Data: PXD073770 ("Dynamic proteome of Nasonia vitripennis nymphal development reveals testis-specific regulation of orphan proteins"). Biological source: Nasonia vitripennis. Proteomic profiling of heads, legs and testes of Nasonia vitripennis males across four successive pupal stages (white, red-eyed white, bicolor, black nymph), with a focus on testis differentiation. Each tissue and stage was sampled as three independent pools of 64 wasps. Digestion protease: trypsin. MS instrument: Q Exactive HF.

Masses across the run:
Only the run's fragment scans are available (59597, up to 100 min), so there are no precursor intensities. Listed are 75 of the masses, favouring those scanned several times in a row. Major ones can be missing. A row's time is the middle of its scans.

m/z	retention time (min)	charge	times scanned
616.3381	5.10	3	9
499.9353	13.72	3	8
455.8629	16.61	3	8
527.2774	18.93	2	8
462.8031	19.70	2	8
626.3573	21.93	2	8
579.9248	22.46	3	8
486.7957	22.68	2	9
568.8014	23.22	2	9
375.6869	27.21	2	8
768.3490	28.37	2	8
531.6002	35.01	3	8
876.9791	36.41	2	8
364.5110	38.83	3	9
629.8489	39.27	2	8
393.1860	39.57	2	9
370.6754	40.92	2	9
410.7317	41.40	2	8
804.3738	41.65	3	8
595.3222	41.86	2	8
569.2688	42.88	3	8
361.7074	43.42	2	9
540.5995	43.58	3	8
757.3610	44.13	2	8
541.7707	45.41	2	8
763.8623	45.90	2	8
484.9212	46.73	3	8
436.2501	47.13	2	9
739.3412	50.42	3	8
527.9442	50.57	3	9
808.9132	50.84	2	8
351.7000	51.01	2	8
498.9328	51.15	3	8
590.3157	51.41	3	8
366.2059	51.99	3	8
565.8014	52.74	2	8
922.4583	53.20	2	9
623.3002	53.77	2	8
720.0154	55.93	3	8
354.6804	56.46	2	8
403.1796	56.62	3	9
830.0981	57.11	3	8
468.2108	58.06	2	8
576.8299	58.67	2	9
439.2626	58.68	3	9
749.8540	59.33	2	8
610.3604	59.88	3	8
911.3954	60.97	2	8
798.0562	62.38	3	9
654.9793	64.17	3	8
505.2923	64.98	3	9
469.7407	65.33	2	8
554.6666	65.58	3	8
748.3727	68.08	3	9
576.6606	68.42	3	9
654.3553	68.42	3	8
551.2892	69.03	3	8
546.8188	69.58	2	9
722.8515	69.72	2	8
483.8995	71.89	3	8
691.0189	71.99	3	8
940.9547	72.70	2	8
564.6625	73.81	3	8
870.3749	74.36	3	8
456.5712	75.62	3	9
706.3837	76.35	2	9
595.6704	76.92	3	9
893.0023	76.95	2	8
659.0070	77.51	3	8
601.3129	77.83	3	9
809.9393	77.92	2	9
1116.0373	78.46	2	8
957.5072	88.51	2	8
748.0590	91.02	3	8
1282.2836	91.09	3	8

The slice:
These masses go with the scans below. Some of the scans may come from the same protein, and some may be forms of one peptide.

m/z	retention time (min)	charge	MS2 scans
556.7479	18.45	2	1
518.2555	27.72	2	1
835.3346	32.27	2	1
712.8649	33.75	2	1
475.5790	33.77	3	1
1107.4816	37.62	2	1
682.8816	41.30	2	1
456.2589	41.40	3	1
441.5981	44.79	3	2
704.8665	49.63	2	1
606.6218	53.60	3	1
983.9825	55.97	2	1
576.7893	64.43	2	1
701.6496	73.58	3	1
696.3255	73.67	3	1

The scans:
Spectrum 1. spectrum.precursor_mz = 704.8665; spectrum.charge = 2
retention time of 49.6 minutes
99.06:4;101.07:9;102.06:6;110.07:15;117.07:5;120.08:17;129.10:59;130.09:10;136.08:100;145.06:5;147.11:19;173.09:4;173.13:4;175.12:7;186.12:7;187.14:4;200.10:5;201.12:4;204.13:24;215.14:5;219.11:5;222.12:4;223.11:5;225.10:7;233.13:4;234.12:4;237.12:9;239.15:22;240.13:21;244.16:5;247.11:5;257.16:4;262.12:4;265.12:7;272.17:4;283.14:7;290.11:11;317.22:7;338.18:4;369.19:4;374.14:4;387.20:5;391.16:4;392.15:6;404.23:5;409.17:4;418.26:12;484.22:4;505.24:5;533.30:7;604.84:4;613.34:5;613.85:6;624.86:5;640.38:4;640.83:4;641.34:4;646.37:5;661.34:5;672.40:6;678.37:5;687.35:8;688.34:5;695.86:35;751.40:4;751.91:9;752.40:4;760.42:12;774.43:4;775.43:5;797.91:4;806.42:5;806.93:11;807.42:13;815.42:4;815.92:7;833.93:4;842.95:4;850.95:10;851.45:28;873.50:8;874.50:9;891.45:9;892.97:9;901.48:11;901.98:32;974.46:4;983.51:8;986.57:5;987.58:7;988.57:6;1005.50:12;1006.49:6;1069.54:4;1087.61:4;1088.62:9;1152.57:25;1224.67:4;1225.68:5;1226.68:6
Peptide: QKFNMNLDTLGK
Estimated confidence: 99%
Fragment ions: y1 at 147.11, y2 at 204.13, y3 at 317.22, y4 at 418.26, y5 at 533.30, y6 at 646.37, y7 at 760.42, y8 at 891.45, y9 at 1005.50, y10 at 1152.57, y11++ at 640.83, b2 at 257.16, b3 at 404.23, y1-H2O at 129.10, y1-NH3 at 130.09, y2-H2O at 186.12, b2-H2O at 239.15, b2-NH3 at 240.13, b3-NH3 at 387.20, a1 at 101.07, parent-H2O++ at 695.86, immonium F at 120.08

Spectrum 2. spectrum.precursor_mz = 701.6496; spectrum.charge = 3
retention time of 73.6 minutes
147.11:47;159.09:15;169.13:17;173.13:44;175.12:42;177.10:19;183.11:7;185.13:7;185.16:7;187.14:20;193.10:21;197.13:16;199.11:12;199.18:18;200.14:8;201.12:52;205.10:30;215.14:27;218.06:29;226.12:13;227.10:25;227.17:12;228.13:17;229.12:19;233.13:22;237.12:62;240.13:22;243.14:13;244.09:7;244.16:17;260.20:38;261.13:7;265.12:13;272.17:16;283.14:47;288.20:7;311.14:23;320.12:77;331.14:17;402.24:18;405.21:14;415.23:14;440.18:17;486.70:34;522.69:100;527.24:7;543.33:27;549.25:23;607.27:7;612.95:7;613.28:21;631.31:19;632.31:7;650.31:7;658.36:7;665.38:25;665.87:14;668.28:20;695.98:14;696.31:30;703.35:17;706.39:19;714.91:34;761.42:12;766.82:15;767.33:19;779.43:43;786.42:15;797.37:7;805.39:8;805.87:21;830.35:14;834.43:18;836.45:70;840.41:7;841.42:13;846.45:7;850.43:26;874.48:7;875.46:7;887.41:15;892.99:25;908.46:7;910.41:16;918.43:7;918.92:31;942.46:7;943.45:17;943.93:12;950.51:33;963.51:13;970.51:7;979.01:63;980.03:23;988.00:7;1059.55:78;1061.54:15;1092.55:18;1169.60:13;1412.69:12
Peptide: GC[Carbamidomethyl]LIENGFDPQQYPTGLR and a potassium ion in place of a proton (+37.956 Da), position not fixed by the fragments
Estimated confidence: 40%
Fragment ions: y1 at 175.12, y2 at 288.20, y5 at 543.33, y5++ at 272.17, y6 at 706.39, y9 at 1059.55, y14++ at 830.35, y16++ at 943.45, b2 at 218.06, b3 at 331.14, parent-NH3+++ at 695.98

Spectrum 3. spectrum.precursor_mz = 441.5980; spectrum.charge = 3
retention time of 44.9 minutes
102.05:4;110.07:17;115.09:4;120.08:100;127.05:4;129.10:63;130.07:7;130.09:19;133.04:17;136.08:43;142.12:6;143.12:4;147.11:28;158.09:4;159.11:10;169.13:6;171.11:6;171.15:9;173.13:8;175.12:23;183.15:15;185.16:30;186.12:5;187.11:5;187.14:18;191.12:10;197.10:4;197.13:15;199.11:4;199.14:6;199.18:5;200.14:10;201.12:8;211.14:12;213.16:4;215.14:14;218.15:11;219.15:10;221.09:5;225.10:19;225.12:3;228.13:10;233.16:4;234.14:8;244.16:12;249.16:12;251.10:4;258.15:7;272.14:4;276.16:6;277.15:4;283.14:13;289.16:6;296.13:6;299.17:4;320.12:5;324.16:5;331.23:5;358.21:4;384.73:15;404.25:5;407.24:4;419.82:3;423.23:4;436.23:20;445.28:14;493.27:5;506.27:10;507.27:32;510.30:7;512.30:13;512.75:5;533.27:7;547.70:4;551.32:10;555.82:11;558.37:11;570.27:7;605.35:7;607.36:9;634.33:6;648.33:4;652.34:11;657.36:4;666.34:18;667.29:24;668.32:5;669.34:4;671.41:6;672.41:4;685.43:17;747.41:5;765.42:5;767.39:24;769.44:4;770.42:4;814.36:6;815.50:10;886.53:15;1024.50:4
Peptide: LVSHAGSLINLAK
Estimated confidence: 99%
Fragment ions: y1 at 147.11, y2 at 218.15, y3 at 331.23, y4 at 445.28, y5 at 558.37, y8 at 815.50, y9 at 886.53, y10++ at 512.30, y11++ at 555.82, y12++ at 605.35, b2 at 213.16, b7 at 652.34, b8 at 765.42, y1-H2O at 129.10, y1-NH3 at 130.09, y2-H2O at 200.14, y2-NH3 at 201.12, b7-H2O at 634.33, b8-H2O at 747.41, a2 at 185.16, int(GSL) at 258.15, int(SHA) at 296.13, int(NLA) at 299.17, int(VSH) at 324.16, immonium H at 110.07
Likely also present: NGKPLFC[Carbamidomethyl]AFNR, charge 3, m/z 441.89; its peaks: y1 at 175.12, y2 at 289.16, y3 at 436.23, y4 at 507.27, b5 at 510.30, y6 at 814.36, y8 at 1024.50

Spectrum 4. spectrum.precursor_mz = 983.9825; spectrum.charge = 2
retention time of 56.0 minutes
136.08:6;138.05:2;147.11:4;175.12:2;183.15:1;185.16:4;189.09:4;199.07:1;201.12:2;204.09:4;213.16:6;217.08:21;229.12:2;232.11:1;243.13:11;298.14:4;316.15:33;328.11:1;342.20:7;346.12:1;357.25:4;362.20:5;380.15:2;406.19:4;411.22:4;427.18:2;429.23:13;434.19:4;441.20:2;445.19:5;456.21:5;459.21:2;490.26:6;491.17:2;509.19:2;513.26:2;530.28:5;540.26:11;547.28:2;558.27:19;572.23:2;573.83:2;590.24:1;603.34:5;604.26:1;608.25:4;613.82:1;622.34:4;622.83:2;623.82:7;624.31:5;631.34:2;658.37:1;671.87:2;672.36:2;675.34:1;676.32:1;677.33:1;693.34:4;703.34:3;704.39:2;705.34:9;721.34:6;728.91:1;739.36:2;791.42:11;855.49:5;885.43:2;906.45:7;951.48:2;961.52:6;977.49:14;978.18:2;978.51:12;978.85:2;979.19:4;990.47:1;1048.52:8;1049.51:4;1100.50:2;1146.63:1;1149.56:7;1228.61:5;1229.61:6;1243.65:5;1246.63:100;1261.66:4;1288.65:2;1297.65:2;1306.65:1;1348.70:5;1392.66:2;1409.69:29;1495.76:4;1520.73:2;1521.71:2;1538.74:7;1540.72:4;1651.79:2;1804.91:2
Peptide: SEVLEYPTAADSTLQSQK
Estimated confidence: 99%
Fragment ions: y1 at 147.11, y3 at 362.20, y4 at 490.26, y5 at 603.34, y6 at 704.39, y7 at 791.42, y8 at 906.45, y9 at 977.49, y10 at 1048.52, y11 at 1149.56, y12 at 1246.63, y12++ at 623.82, y13 at 1409.69, y13++ at 705.34, y14 at 1538.74, y15 at 1651.79, b2 at 217.08, b3 at 316.15, b4 at 429.23, b5 at 558.27, b6 at 721.34, b9 at 990.47, y12-H2O at 1228.61, y12-NH3 at 1229.61, y13-NH3 at 1392.66, y14-H2O at 1520.73, y14-NH3 at 1521.71, b2-H2O at 199.07, b3-H2O at 298.14, b4-H2O at 411.22, b5-H2O at 540.26, b6-H2O at 703.34, a2 at 189.09, a5 at 530.28, a6 at 693.34, int(VL-CO) at 185.16, int(EV-CO) at 201.12, int(VL) at 213.16, int(EV) at 229.12, int(LE) at 243.13, int(EVL) at 342.20, int(LEY) at 406.19, int(PTAAD) at 456.21, immonium Y at 136.08

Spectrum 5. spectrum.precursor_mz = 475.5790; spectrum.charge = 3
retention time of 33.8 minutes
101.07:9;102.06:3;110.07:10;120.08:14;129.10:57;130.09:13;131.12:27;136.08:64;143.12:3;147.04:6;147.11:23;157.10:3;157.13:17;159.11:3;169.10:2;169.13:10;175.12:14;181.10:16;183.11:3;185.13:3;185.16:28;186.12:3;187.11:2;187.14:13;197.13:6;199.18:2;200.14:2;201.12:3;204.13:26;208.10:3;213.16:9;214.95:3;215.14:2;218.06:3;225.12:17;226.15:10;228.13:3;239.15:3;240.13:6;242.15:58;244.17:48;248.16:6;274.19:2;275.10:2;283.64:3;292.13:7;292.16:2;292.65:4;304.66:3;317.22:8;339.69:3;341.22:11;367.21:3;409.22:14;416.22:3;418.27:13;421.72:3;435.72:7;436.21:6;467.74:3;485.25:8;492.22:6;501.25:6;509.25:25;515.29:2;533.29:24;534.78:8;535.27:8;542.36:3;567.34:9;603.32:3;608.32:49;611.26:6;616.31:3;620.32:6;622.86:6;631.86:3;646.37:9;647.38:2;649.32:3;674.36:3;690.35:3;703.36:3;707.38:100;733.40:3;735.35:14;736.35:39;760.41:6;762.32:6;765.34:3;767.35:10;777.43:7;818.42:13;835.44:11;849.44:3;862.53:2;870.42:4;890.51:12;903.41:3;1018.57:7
Against scan 1, this peptide measures about 16.00 Da heavier. Shared peaks include scan 1's y1, y2, y3, y4, y5, y6 and y7.
Peptide: QKFNM[Oxidation]NLDTLGK
Estimated confidence: 99%
Fragment ions: y1 at 147.11, y2 at 204.13, y3 at 317.22, y3++ at 159.11, y4 at 418.27, y5 at 533.29, y6 at 646.37, y7 at 760.41, y1-H2O at 129.10, y1-NH3 at 130.09, y2-H2O at 186.12, y2-NH3 at 187.11, y4-NH3++ at 201.12, y5-H2O at 515.29, b2-H2O at 239.15, b2-NH3 at 240.13, b2-H2O++ at 120.08, b4-NH3 at 501.25, b6-NH3 at 762.32, a1 at 101.07

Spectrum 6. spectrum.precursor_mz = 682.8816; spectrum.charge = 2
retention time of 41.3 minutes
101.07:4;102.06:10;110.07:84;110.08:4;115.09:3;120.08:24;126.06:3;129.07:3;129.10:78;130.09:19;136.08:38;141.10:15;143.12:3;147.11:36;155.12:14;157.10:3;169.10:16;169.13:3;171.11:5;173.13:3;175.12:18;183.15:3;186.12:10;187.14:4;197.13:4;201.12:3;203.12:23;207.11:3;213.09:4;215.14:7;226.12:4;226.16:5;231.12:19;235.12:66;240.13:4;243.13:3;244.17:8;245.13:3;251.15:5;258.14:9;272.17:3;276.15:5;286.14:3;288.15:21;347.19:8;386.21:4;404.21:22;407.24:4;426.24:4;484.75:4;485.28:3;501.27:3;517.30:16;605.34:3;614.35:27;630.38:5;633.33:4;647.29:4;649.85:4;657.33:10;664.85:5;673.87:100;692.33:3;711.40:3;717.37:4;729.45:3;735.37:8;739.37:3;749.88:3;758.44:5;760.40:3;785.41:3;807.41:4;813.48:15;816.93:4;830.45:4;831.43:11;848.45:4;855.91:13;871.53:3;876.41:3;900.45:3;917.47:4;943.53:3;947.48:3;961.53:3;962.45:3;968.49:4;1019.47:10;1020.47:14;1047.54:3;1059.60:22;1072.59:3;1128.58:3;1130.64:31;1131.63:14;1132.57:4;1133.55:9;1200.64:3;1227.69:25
Peptide: HPASTLQILGAEK
Estimated confidence: 99%
Fragment ions: y1 at 147.11, y2 at 276.15, y3 at 347.19, y4 at 404.21, y5 at 517.30, y6 at 630.38, y7 at 758.44, y8 at 871.53, y10 at 1059.60, y11 at 1130.64, y12 at 1227.69, y12++ at 614.35, b2 at 235.12, b7 at 735.37, b8 at 848.45, b9 at 961.53, y1-H2O at 129.10, y1-NH3 at 130.09, y2-H2O at 258.14, y4-H2O at 386.21, y12-H2O++ at 605.34, b3-H2O at 288.15, b7-H2O at 717.37, b8-H2O at 830.45, b8-NH3 at 831.43, b9-H2O at 943.53, b10-NH3++ at 501.27, b11-NH3 at 1072.59, b12-H2O at 1200.64, parent-H2O++ at 673.87, int(GA) at 129.07, int(PA-CO) at 141.10, int(LG-CO) at 143.12, int(PA) at 169.10, int(LG) at 171.11, int(TL-CO) at 187.14, int(TL-H2O) at 197.13, int(TL) at 215.14, immonium Q at 101.07, immonium E at 102.06, immonium H at 110.07

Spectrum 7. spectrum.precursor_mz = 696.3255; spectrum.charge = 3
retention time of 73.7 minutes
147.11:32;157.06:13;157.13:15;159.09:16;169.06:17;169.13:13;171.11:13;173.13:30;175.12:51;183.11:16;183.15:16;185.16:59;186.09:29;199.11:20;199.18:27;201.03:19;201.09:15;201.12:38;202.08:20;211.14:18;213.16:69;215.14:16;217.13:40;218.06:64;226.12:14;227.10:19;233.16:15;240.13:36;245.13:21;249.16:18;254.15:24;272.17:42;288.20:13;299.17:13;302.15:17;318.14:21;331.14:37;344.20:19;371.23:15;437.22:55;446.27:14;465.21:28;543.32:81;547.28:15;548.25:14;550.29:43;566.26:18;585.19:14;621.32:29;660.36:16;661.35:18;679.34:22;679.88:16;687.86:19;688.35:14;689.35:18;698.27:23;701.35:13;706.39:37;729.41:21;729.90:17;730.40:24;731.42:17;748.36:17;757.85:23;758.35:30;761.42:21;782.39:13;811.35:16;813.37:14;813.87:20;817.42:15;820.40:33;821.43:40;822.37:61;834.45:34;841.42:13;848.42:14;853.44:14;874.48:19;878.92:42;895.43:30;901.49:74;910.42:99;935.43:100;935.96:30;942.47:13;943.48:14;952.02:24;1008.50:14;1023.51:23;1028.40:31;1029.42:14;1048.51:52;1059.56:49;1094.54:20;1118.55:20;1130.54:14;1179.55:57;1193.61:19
Peptide: GC[Carbamidomethyl]LIENGFDPQQYPTGLR, carrying a sodium ion in place of a proton (+21.982 Da) at an undetermined site
Estimated confidence: 90%
Fragment ions: y1 at 175.12, y2 at 288.20, y4 at 446.27, y5 at 543.32, y5++ at 272.17, y6 at 706.39, y7 at 834.45, y9 at 1059.56, y13++ at 757.85, y14++ at 822.37, y15++ at 878.92, b2 at 218.06, b3 at 331.14, b9 at 1028.40, y6-NH3 at 689.35, y7-NH3 at 817.42, y10-NH3 at 1179.55, y14-H2O++ at 813.37, y14-NH3++ at 813.87, y13++ 13C at 758.35

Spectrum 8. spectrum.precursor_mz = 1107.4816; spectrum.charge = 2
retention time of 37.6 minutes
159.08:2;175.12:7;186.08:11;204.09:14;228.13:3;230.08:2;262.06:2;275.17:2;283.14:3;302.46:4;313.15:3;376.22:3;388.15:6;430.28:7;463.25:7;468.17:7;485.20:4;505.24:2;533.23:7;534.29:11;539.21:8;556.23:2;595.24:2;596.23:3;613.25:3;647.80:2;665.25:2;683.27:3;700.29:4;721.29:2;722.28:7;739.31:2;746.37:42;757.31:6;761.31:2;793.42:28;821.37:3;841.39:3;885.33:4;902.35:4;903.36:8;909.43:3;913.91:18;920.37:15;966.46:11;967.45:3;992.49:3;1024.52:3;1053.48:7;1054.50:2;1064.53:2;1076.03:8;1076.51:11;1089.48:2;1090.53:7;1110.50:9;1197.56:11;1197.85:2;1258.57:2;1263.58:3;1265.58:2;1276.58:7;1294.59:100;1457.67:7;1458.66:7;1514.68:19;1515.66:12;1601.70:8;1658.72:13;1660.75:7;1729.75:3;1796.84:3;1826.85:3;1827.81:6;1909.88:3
Peptide: SADNPAGSGYPSGSGYPDASTGAK
Estimated confidence: 99%
Fragment ions: y3 at 275.17, y4 at 376.22, y5 at 463.25, y6 at 534.29, y8 at 746.37, y9 at 909.43, y10 at 966.46, y11 at 1053.48, y12 at 1110.50, y13 at 1197.56, y14 at 1294.59, y14++ at 647.80, y15 at 1457.67, y16 at 1514.68, y17 at 1601.70, y18 at 1658.72, y19 at 1729.75, y20 at 1826.85, y20++ at 913.91, b2 at 159.08, b4 at 388.15, b5 at 485.20, b6 at 556.23, b7 at 613.25, b8 at 700.29, b9 at 757.31, b10 at 920.37, y14-H2O at 1276.58, y18-NH3++ at 821.37, b5-NH3 at 468.17, b6-NH3 at 539.21, b7-H2O at 595.24, b7-NH3 at 596.23, b8-NH3 at 683.27, b9-H2O at 739.31, b10-H2O at 902.35, b10-NH3 at 903.36, int(DN) at 230.08, int(NPA) at 283.14, int(PAGS) at 313.15, int(PAGSGY) at 533.23

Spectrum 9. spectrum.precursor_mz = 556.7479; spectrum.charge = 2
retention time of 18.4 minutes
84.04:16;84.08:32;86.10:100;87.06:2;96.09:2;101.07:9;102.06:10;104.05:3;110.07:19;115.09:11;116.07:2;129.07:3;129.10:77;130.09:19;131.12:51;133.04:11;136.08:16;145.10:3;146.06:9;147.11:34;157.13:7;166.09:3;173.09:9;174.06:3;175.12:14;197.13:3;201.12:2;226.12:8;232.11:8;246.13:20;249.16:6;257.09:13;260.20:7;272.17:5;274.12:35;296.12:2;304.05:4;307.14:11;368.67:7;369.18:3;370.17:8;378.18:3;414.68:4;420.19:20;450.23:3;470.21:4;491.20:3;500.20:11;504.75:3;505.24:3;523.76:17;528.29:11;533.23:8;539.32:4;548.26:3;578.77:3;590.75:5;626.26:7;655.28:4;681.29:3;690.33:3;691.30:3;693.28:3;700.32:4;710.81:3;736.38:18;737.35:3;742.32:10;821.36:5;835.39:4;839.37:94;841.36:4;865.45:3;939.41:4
Peptide: IC[Carbamidomethyl]PSGQYC[Carbamidomethyl]K
Estimated confidence: 99%
Fragment ions: y1 at 147.11, y2 at 307.14, y3 at 470.21, y5 at 655.28, y6 at 742.32, y7 at 839.37, y7++ at 420.19, y8++ at 500.20, b2 at 274.12, y1-H2O at 129.10, y1-NH3 at 130.09, y7-H2O at 821.36, y8-H2O++ at 491.20, b6-NH3 at 626.26, a2 at 246.13, int(PSGQ) at 370.17, int(PSGQY) at 533.23, immonium Q-NH3 at 84.04, immonium K-NH3 at 84.08, immonium L/I at 86.10, immonium Q at 101.07, immonium C(cam) at 133.04, immonium Y at 136.08

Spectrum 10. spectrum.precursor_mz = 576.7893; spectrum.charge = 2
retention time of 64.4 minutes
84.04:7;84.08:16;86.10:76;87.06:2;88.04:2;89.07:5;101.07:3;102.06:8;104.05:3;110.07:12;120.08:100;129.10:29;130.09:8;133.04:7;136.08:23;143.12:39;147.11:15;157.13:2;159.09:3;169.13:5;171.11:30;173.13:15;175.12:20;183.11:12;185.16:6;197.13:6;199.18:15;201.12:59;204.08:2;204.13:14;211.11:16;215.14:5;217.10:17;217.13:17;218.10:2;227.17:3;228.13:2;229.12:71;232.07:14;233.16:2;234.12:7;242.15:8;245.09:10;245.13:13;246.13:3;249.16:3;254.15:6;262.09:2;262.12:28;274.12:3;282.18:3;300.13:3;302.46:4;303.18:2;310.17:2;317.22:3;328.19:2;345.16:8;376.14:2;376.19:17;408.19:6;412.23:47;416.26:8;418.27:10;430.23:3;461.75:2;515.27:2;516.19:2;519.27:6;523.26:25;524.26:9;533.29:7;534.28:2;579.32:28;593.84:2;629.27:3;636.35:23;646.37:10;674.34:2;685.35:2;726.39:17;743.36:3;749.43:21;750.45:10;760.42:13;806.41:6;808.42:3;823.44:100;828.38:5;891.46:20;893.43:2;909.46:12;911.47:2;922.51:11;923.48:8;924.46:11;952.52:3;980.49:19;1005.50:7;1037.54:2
Against scan 1, this peptide measures about 256.15 Da lighter. Recurring here: scan 1's y2, y3, y4, y5, y6, y7, y8 and y9.
Peptide: FNMNLDTLGK
Estimated confidence: 99%
Fragment ions: y1 at 147.11, y2 at 204.13, y3 at 317.22, y4 at 418.27, y5 at 533.29, y6 at 646.37, y7 at 760.42, y8 at 891.46, y9 at 1005.50, b2 at 262.12, y1-H2O at 129.10, y1-NH3 at 130.09, b2-NH3 at 245.09, a2 at 234.12, immonium K-NH3 at 84.08, immonium L/I at 86.10, immonium N at 87.06, immonium D at 88.04, immonium M at 104.05, immonium F at 120.08
Likely also present: EVVPFYIQR, charge 2, m/z 575.82; its peaks: y1 at 175.12, b2 at 229.12, y2 at 303.18, b3 at 328.19, y3 at 416.26, y4 at 579.32, y5 at 726.39, y6 at 823.44, y7 at 922.51

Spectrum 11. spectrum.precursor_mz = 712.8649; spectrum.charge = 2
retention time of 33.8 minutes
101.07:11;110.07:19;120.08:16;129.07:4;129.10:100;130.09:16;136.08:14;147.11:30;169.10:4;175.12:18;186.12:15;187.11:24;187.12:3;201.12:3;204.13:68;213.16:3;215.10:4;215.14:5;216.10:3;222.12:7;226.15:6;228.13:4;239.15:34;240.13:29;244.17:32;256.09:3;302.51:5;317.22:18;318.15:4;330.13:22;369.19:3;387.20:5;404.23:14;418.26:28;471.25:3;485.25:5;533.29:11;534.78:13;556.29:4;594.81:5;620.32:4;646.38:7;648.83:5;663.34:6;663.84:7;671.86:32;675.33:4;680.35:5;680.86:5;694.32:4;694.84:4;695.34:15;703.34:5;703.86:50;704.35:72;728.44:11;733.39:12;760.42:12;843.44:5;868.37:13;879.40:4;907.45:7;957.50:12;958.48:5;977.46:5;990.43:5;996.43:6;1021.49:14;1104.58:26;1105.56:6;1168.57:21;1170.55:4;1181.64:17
The same neutral mass as scan 5, in a different charge state and at about the same time. Shared peaks include that scan's y1, y2, y3, y4, y5, y6 and y7.
Peptide: QKFNM[Oxidation]NLDTLGK
Estimated confidence: 99%
Fragment ions: y1 at 147.11, y2 at 204.13, y3 at 317.22, y4 at 418.26, y5 at 533.29, y6 at 646.38, y7 at 760.42, y8 at 907.45, y9 at 1021.49, y10 at 1168.57, y11++ at 648.83, b3 at 404.23, y1-H2O at 129.10, y1-NH3 at 130.09, y2-H2O at 186.12, y2-NH3 at 187.11, b2-H2O at 239.15, b2-NH3 at 240.13, b3-NH3 at 387.20, b8-NH3 at 990.43, a1 at 101.07, parent-CH4SO++ at 680.86, parent-H2O++ at 703.86, parent-NH3++ at 704.35, int(TL) at 215.14, int(NL) at 228.13, immonium F at 120.08, y2-H2O 13C at 187.12

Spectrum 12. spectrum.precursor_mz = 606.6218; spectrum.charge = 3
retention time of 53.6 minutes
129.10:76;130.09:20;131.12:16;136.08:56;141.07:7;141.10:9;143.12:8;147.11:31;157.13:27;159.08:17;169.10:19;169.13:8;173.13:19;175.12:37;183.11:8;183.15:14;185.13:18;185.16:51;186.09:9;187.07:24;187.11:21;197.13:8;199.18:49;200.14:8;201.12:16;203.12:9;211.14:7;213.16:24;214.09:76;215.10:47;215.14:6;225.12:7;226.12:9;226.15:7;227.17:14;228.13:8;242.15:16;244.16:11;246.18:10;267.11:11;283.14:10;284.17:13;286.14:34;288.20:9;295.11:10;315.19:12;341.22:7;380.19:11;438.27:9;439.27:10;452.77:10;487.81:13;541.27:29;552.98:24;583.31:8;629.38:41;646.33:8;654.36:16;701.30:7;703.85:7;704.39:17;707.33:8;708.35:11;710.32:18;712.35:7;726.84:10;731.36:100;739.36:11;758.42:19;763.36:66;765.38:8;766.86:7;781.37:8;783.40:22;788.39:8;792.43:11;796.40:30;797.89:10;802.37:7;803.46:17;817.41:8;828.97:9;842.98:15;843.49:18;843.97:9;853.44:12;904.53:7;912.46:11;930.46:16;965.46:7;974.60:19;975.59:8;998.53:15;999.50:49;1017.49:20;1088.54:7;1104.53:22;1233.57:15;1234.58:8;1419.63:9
Peptide: VDALGEESSFELGAEHK
Estimated confidence: 99%
Fragment ions: y1 at 147.11, y2 at 284.17, y5 at 541.27, y6 at 654.36, y7 at 783.40, y8 at 930.46, y9 at 1017.49, y10 at 1104.53, y11 at 1233.57, y13 at 1419.63, y13++ at 710.32, y14++ at 766.86, y15++ at 802.37, b2 at 215.10, b3 at 286.14, y1-H2O at 129.10, y1-NH3 at 130.09, y7-H2O at 765.38, y8-H2O at 912.46, y9-H2O at 999.50, a2 at 187.11, int(ALG) at 242.15

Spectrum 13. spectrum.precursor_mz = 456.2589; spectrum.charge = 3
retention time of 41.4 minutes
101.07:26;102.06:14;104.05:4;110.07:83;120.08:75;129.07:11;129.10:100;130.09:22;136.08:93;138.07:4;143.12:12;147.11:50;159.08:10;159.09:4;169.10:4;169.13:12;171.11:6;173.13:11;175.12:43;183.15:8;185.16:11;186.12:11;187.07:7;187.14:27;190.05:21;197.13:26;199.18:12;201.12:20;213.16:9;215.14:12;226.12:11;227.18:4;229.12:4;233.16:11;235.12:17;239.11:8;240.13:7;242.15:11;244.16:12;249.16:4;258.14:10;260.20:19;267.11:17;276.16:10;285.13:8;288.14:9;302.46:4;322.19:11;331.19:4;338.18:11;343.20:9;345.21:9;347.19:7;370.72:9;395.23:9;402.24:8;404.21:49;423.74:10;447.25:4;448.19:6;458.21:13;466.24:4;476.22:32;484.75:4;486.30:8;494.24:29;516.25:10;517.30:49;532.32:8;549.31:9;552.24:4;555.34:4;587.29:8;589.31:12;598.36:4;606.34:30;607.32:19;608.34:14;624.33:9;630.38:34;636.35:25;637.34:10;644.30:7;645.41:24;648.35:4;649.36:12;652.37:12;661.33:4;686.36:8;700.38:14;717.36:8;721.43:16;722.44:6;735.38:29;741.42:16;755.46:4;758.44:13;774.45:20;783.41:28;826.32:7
Peptide: HPASTLQILGAEK with an M+2 precursor
Estimated confidence: 99%
Fragment ions: y1 at 147.11, y2 at 276.16, y3 at 347.19, y4 at 404.21, y5 at 517.30, y6 at 630.38, y7 at 758.44, b2 at 235.12, b5 at 494.24, b6 at 607.32, b7 at 735.38, y1-H2O at 129.10, y1-NH3 at 130.09, y2-H2O at 258.14, y7-NH3 at 741.42, y7-H2O++ at 370.72, b3-H2O at 288.14, b5-H2O at 476.22, b6-H2O at 589.31, a5 at 466.24, int(LGA) at 242.15, immonium Q at 101.07, immonium E at 102.06, immonium H at 110.07

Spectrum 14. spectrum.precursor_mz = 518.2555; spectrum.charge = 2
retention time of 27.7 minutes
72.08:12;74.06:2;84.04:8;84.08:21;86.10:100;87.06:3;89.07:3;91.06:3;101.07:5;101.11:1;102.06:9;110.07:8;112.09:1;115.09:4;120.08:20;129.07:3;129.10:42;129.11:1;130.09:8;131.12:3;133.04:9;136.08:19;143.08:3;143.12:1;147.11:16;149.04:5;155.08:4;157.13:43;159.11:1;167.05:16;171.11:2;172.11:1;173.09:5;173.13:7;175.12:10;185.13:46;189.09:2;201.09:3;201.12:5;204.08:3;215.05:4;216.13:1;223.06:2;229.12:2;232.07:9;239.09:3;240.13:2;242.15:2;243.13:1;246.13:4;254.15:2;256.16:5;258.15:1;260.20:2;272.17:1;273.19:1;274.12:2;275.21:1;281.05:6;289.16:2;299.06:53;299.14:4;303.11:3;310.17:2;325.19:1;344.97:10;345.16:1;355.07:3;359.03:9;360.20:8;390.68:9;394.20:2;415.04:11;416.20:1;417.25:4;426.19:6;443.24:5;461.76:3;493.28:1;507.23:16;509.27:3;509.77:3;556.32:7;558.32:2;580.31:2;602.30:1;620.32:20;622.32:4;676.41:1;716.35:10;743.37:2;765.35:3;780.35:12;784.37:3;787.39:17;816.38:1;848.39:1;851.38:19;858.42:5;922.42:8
Peptide: LAAC[Carbamidomethyl]LM[Oxidation]ANR
Estimated confidence: 99%
Fragment ions: y1 at 175.12, y2 at 289.16, y3 at 360.20, y4 at 507.23, y5 at 620.32, y6 at 780.35, y6++ at 390.68, y7 at 851.38, y7++ at 426.19, y8 at 922.42, b2 at 185.13, b3 at 256.16, b4 at 416.20, y4-CH4SO at 443.24, y5-CH4SO at 556.32, y6-CH4SO at 716.35, y7-CH4SO at 787.39, y7-CH4SO++ at 394.20, a2 at 157.13, int(AAC[Carbamidomethyl]) at 303.11, int(AC[Carbamidomethyl]L) at 345.16, immonium L/I at 86.10, immonium N at 87.06, immonium R-NH3 at 112.09, immonium R at 129.11, immonium C(cam) at 133.04

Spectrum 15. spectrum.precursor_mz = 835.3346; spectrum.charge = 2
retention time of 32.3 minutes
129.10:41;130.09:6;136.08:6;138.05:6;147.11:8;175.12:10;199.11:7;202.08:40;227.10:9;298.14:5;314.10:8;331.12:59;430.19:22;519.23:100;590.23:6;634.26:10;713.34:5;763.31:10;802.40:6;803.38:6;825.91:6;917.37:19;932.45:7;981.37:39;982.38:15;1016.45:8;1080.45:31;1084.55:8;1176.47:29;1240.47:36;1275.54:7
Peptide: SNEVC[Carbamidomethyl]VM[Oxidation]AEDPC[Carbamidomethyl]SR
Estimated confidence: 99%
Fragment ions: y1 at 175.12, y4 at 519.23, y5 at 634.26, y6 at 763.31, y8 at 981.37, y9 at 1080.45, y10 at 1240.47, b2 at 202.08, b3 at 331.12, b4 at 430.19, b5 at 590.23, y8-CH4SO at 917.37, y9-CH4SO at 1016.45, y10-CH4SO at 1176.47, y11-CH4SO at 1275.54, b3-NH3 at 314.10

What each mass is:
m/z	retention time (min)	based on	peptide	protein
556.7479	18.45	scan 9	IC[Carbamidomethyl]PSGQYC[Carbamidomethyl]K	Uncharacterized protein (A0A7M7QII3)
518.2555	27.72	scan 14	LAAC[Carbamidomethyl]LM[Oxidation]ANR	OBP09
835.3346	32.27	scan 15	SNEVC[Carbamidomethyl]VM[Oxidation]AEDPC[Carbamidomethyl]SR	Uncharacterized protein (A0A7M7QII3)
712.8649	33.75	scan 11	QKFNM[Oxidation]NLDTLGK	OBP09
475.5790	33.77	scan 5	QKFNM[Oxidation]NLDTLGK	OBP09
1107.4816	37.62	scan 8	SADNPAGSGYPSGSGYPDASTGAK	Uncharacterized protein (A0A7M7QII3)
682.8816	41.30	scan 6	HPASTLQILGAEK	Nucleolar protein 58 (A0A7M7G379)
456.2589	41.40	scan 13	HPASTLQILGAEK with an M+2 precursor	Nucleolar protein 58 (A0A7M7G379)
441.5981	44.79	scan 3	LVSHAGSLINLAK	Nucleolar protein 58 (A0A7M7G379)
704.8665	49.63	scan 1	QKFNMNLDTLGK	OBP09
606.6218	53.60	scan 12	VDALGEESSFELGAEHK	Nucleolar protein 58 (A0A7M7G379)
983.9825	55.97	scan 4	SEVLEYPTAADSTLQSQK	Nucleolar protein 58 (A0A7M7G379)
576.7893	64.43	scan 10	FNMNLDTLGK	OBP09
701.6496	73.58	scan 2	GC[Carbamidomethyl]LIENGFDPQQYPTGLR and a potassium ion in place of a proton (+37.956 Da), position not fixed by the fragments (only a guess)	OBP09, if the peptide is right
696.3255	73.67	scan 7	GC[Carbamidomethyl]LIENGFDPQQYPTGLR + a sodium ion in place of a proton (+21.982 Da) (site open)	OBP09

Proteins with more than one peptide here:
- Scans 1, 5, 7, 10, 11 and 14: 4 peptides of Putative odorant binding protein 9 (OBP09, G8B1L4). These scans cover residues 31-48, 87-98 and 114-122 of its 124 residues. Scan 2 may belong here too.
- Scans 3, 4, 6, 12 and 13: 4 peptides of Nucleolar protein 58 (100117102, A0A7M7G379). These scans cover residues 298-323, 372-388 and 423-440 of its 572 residues.
- Scans 8, 9 and 15: 3 peptides of Uncharacterized protein (A0A7M7QII3). These scans cover residues 76-89, 116-124 and 187-210 of its 433 residues.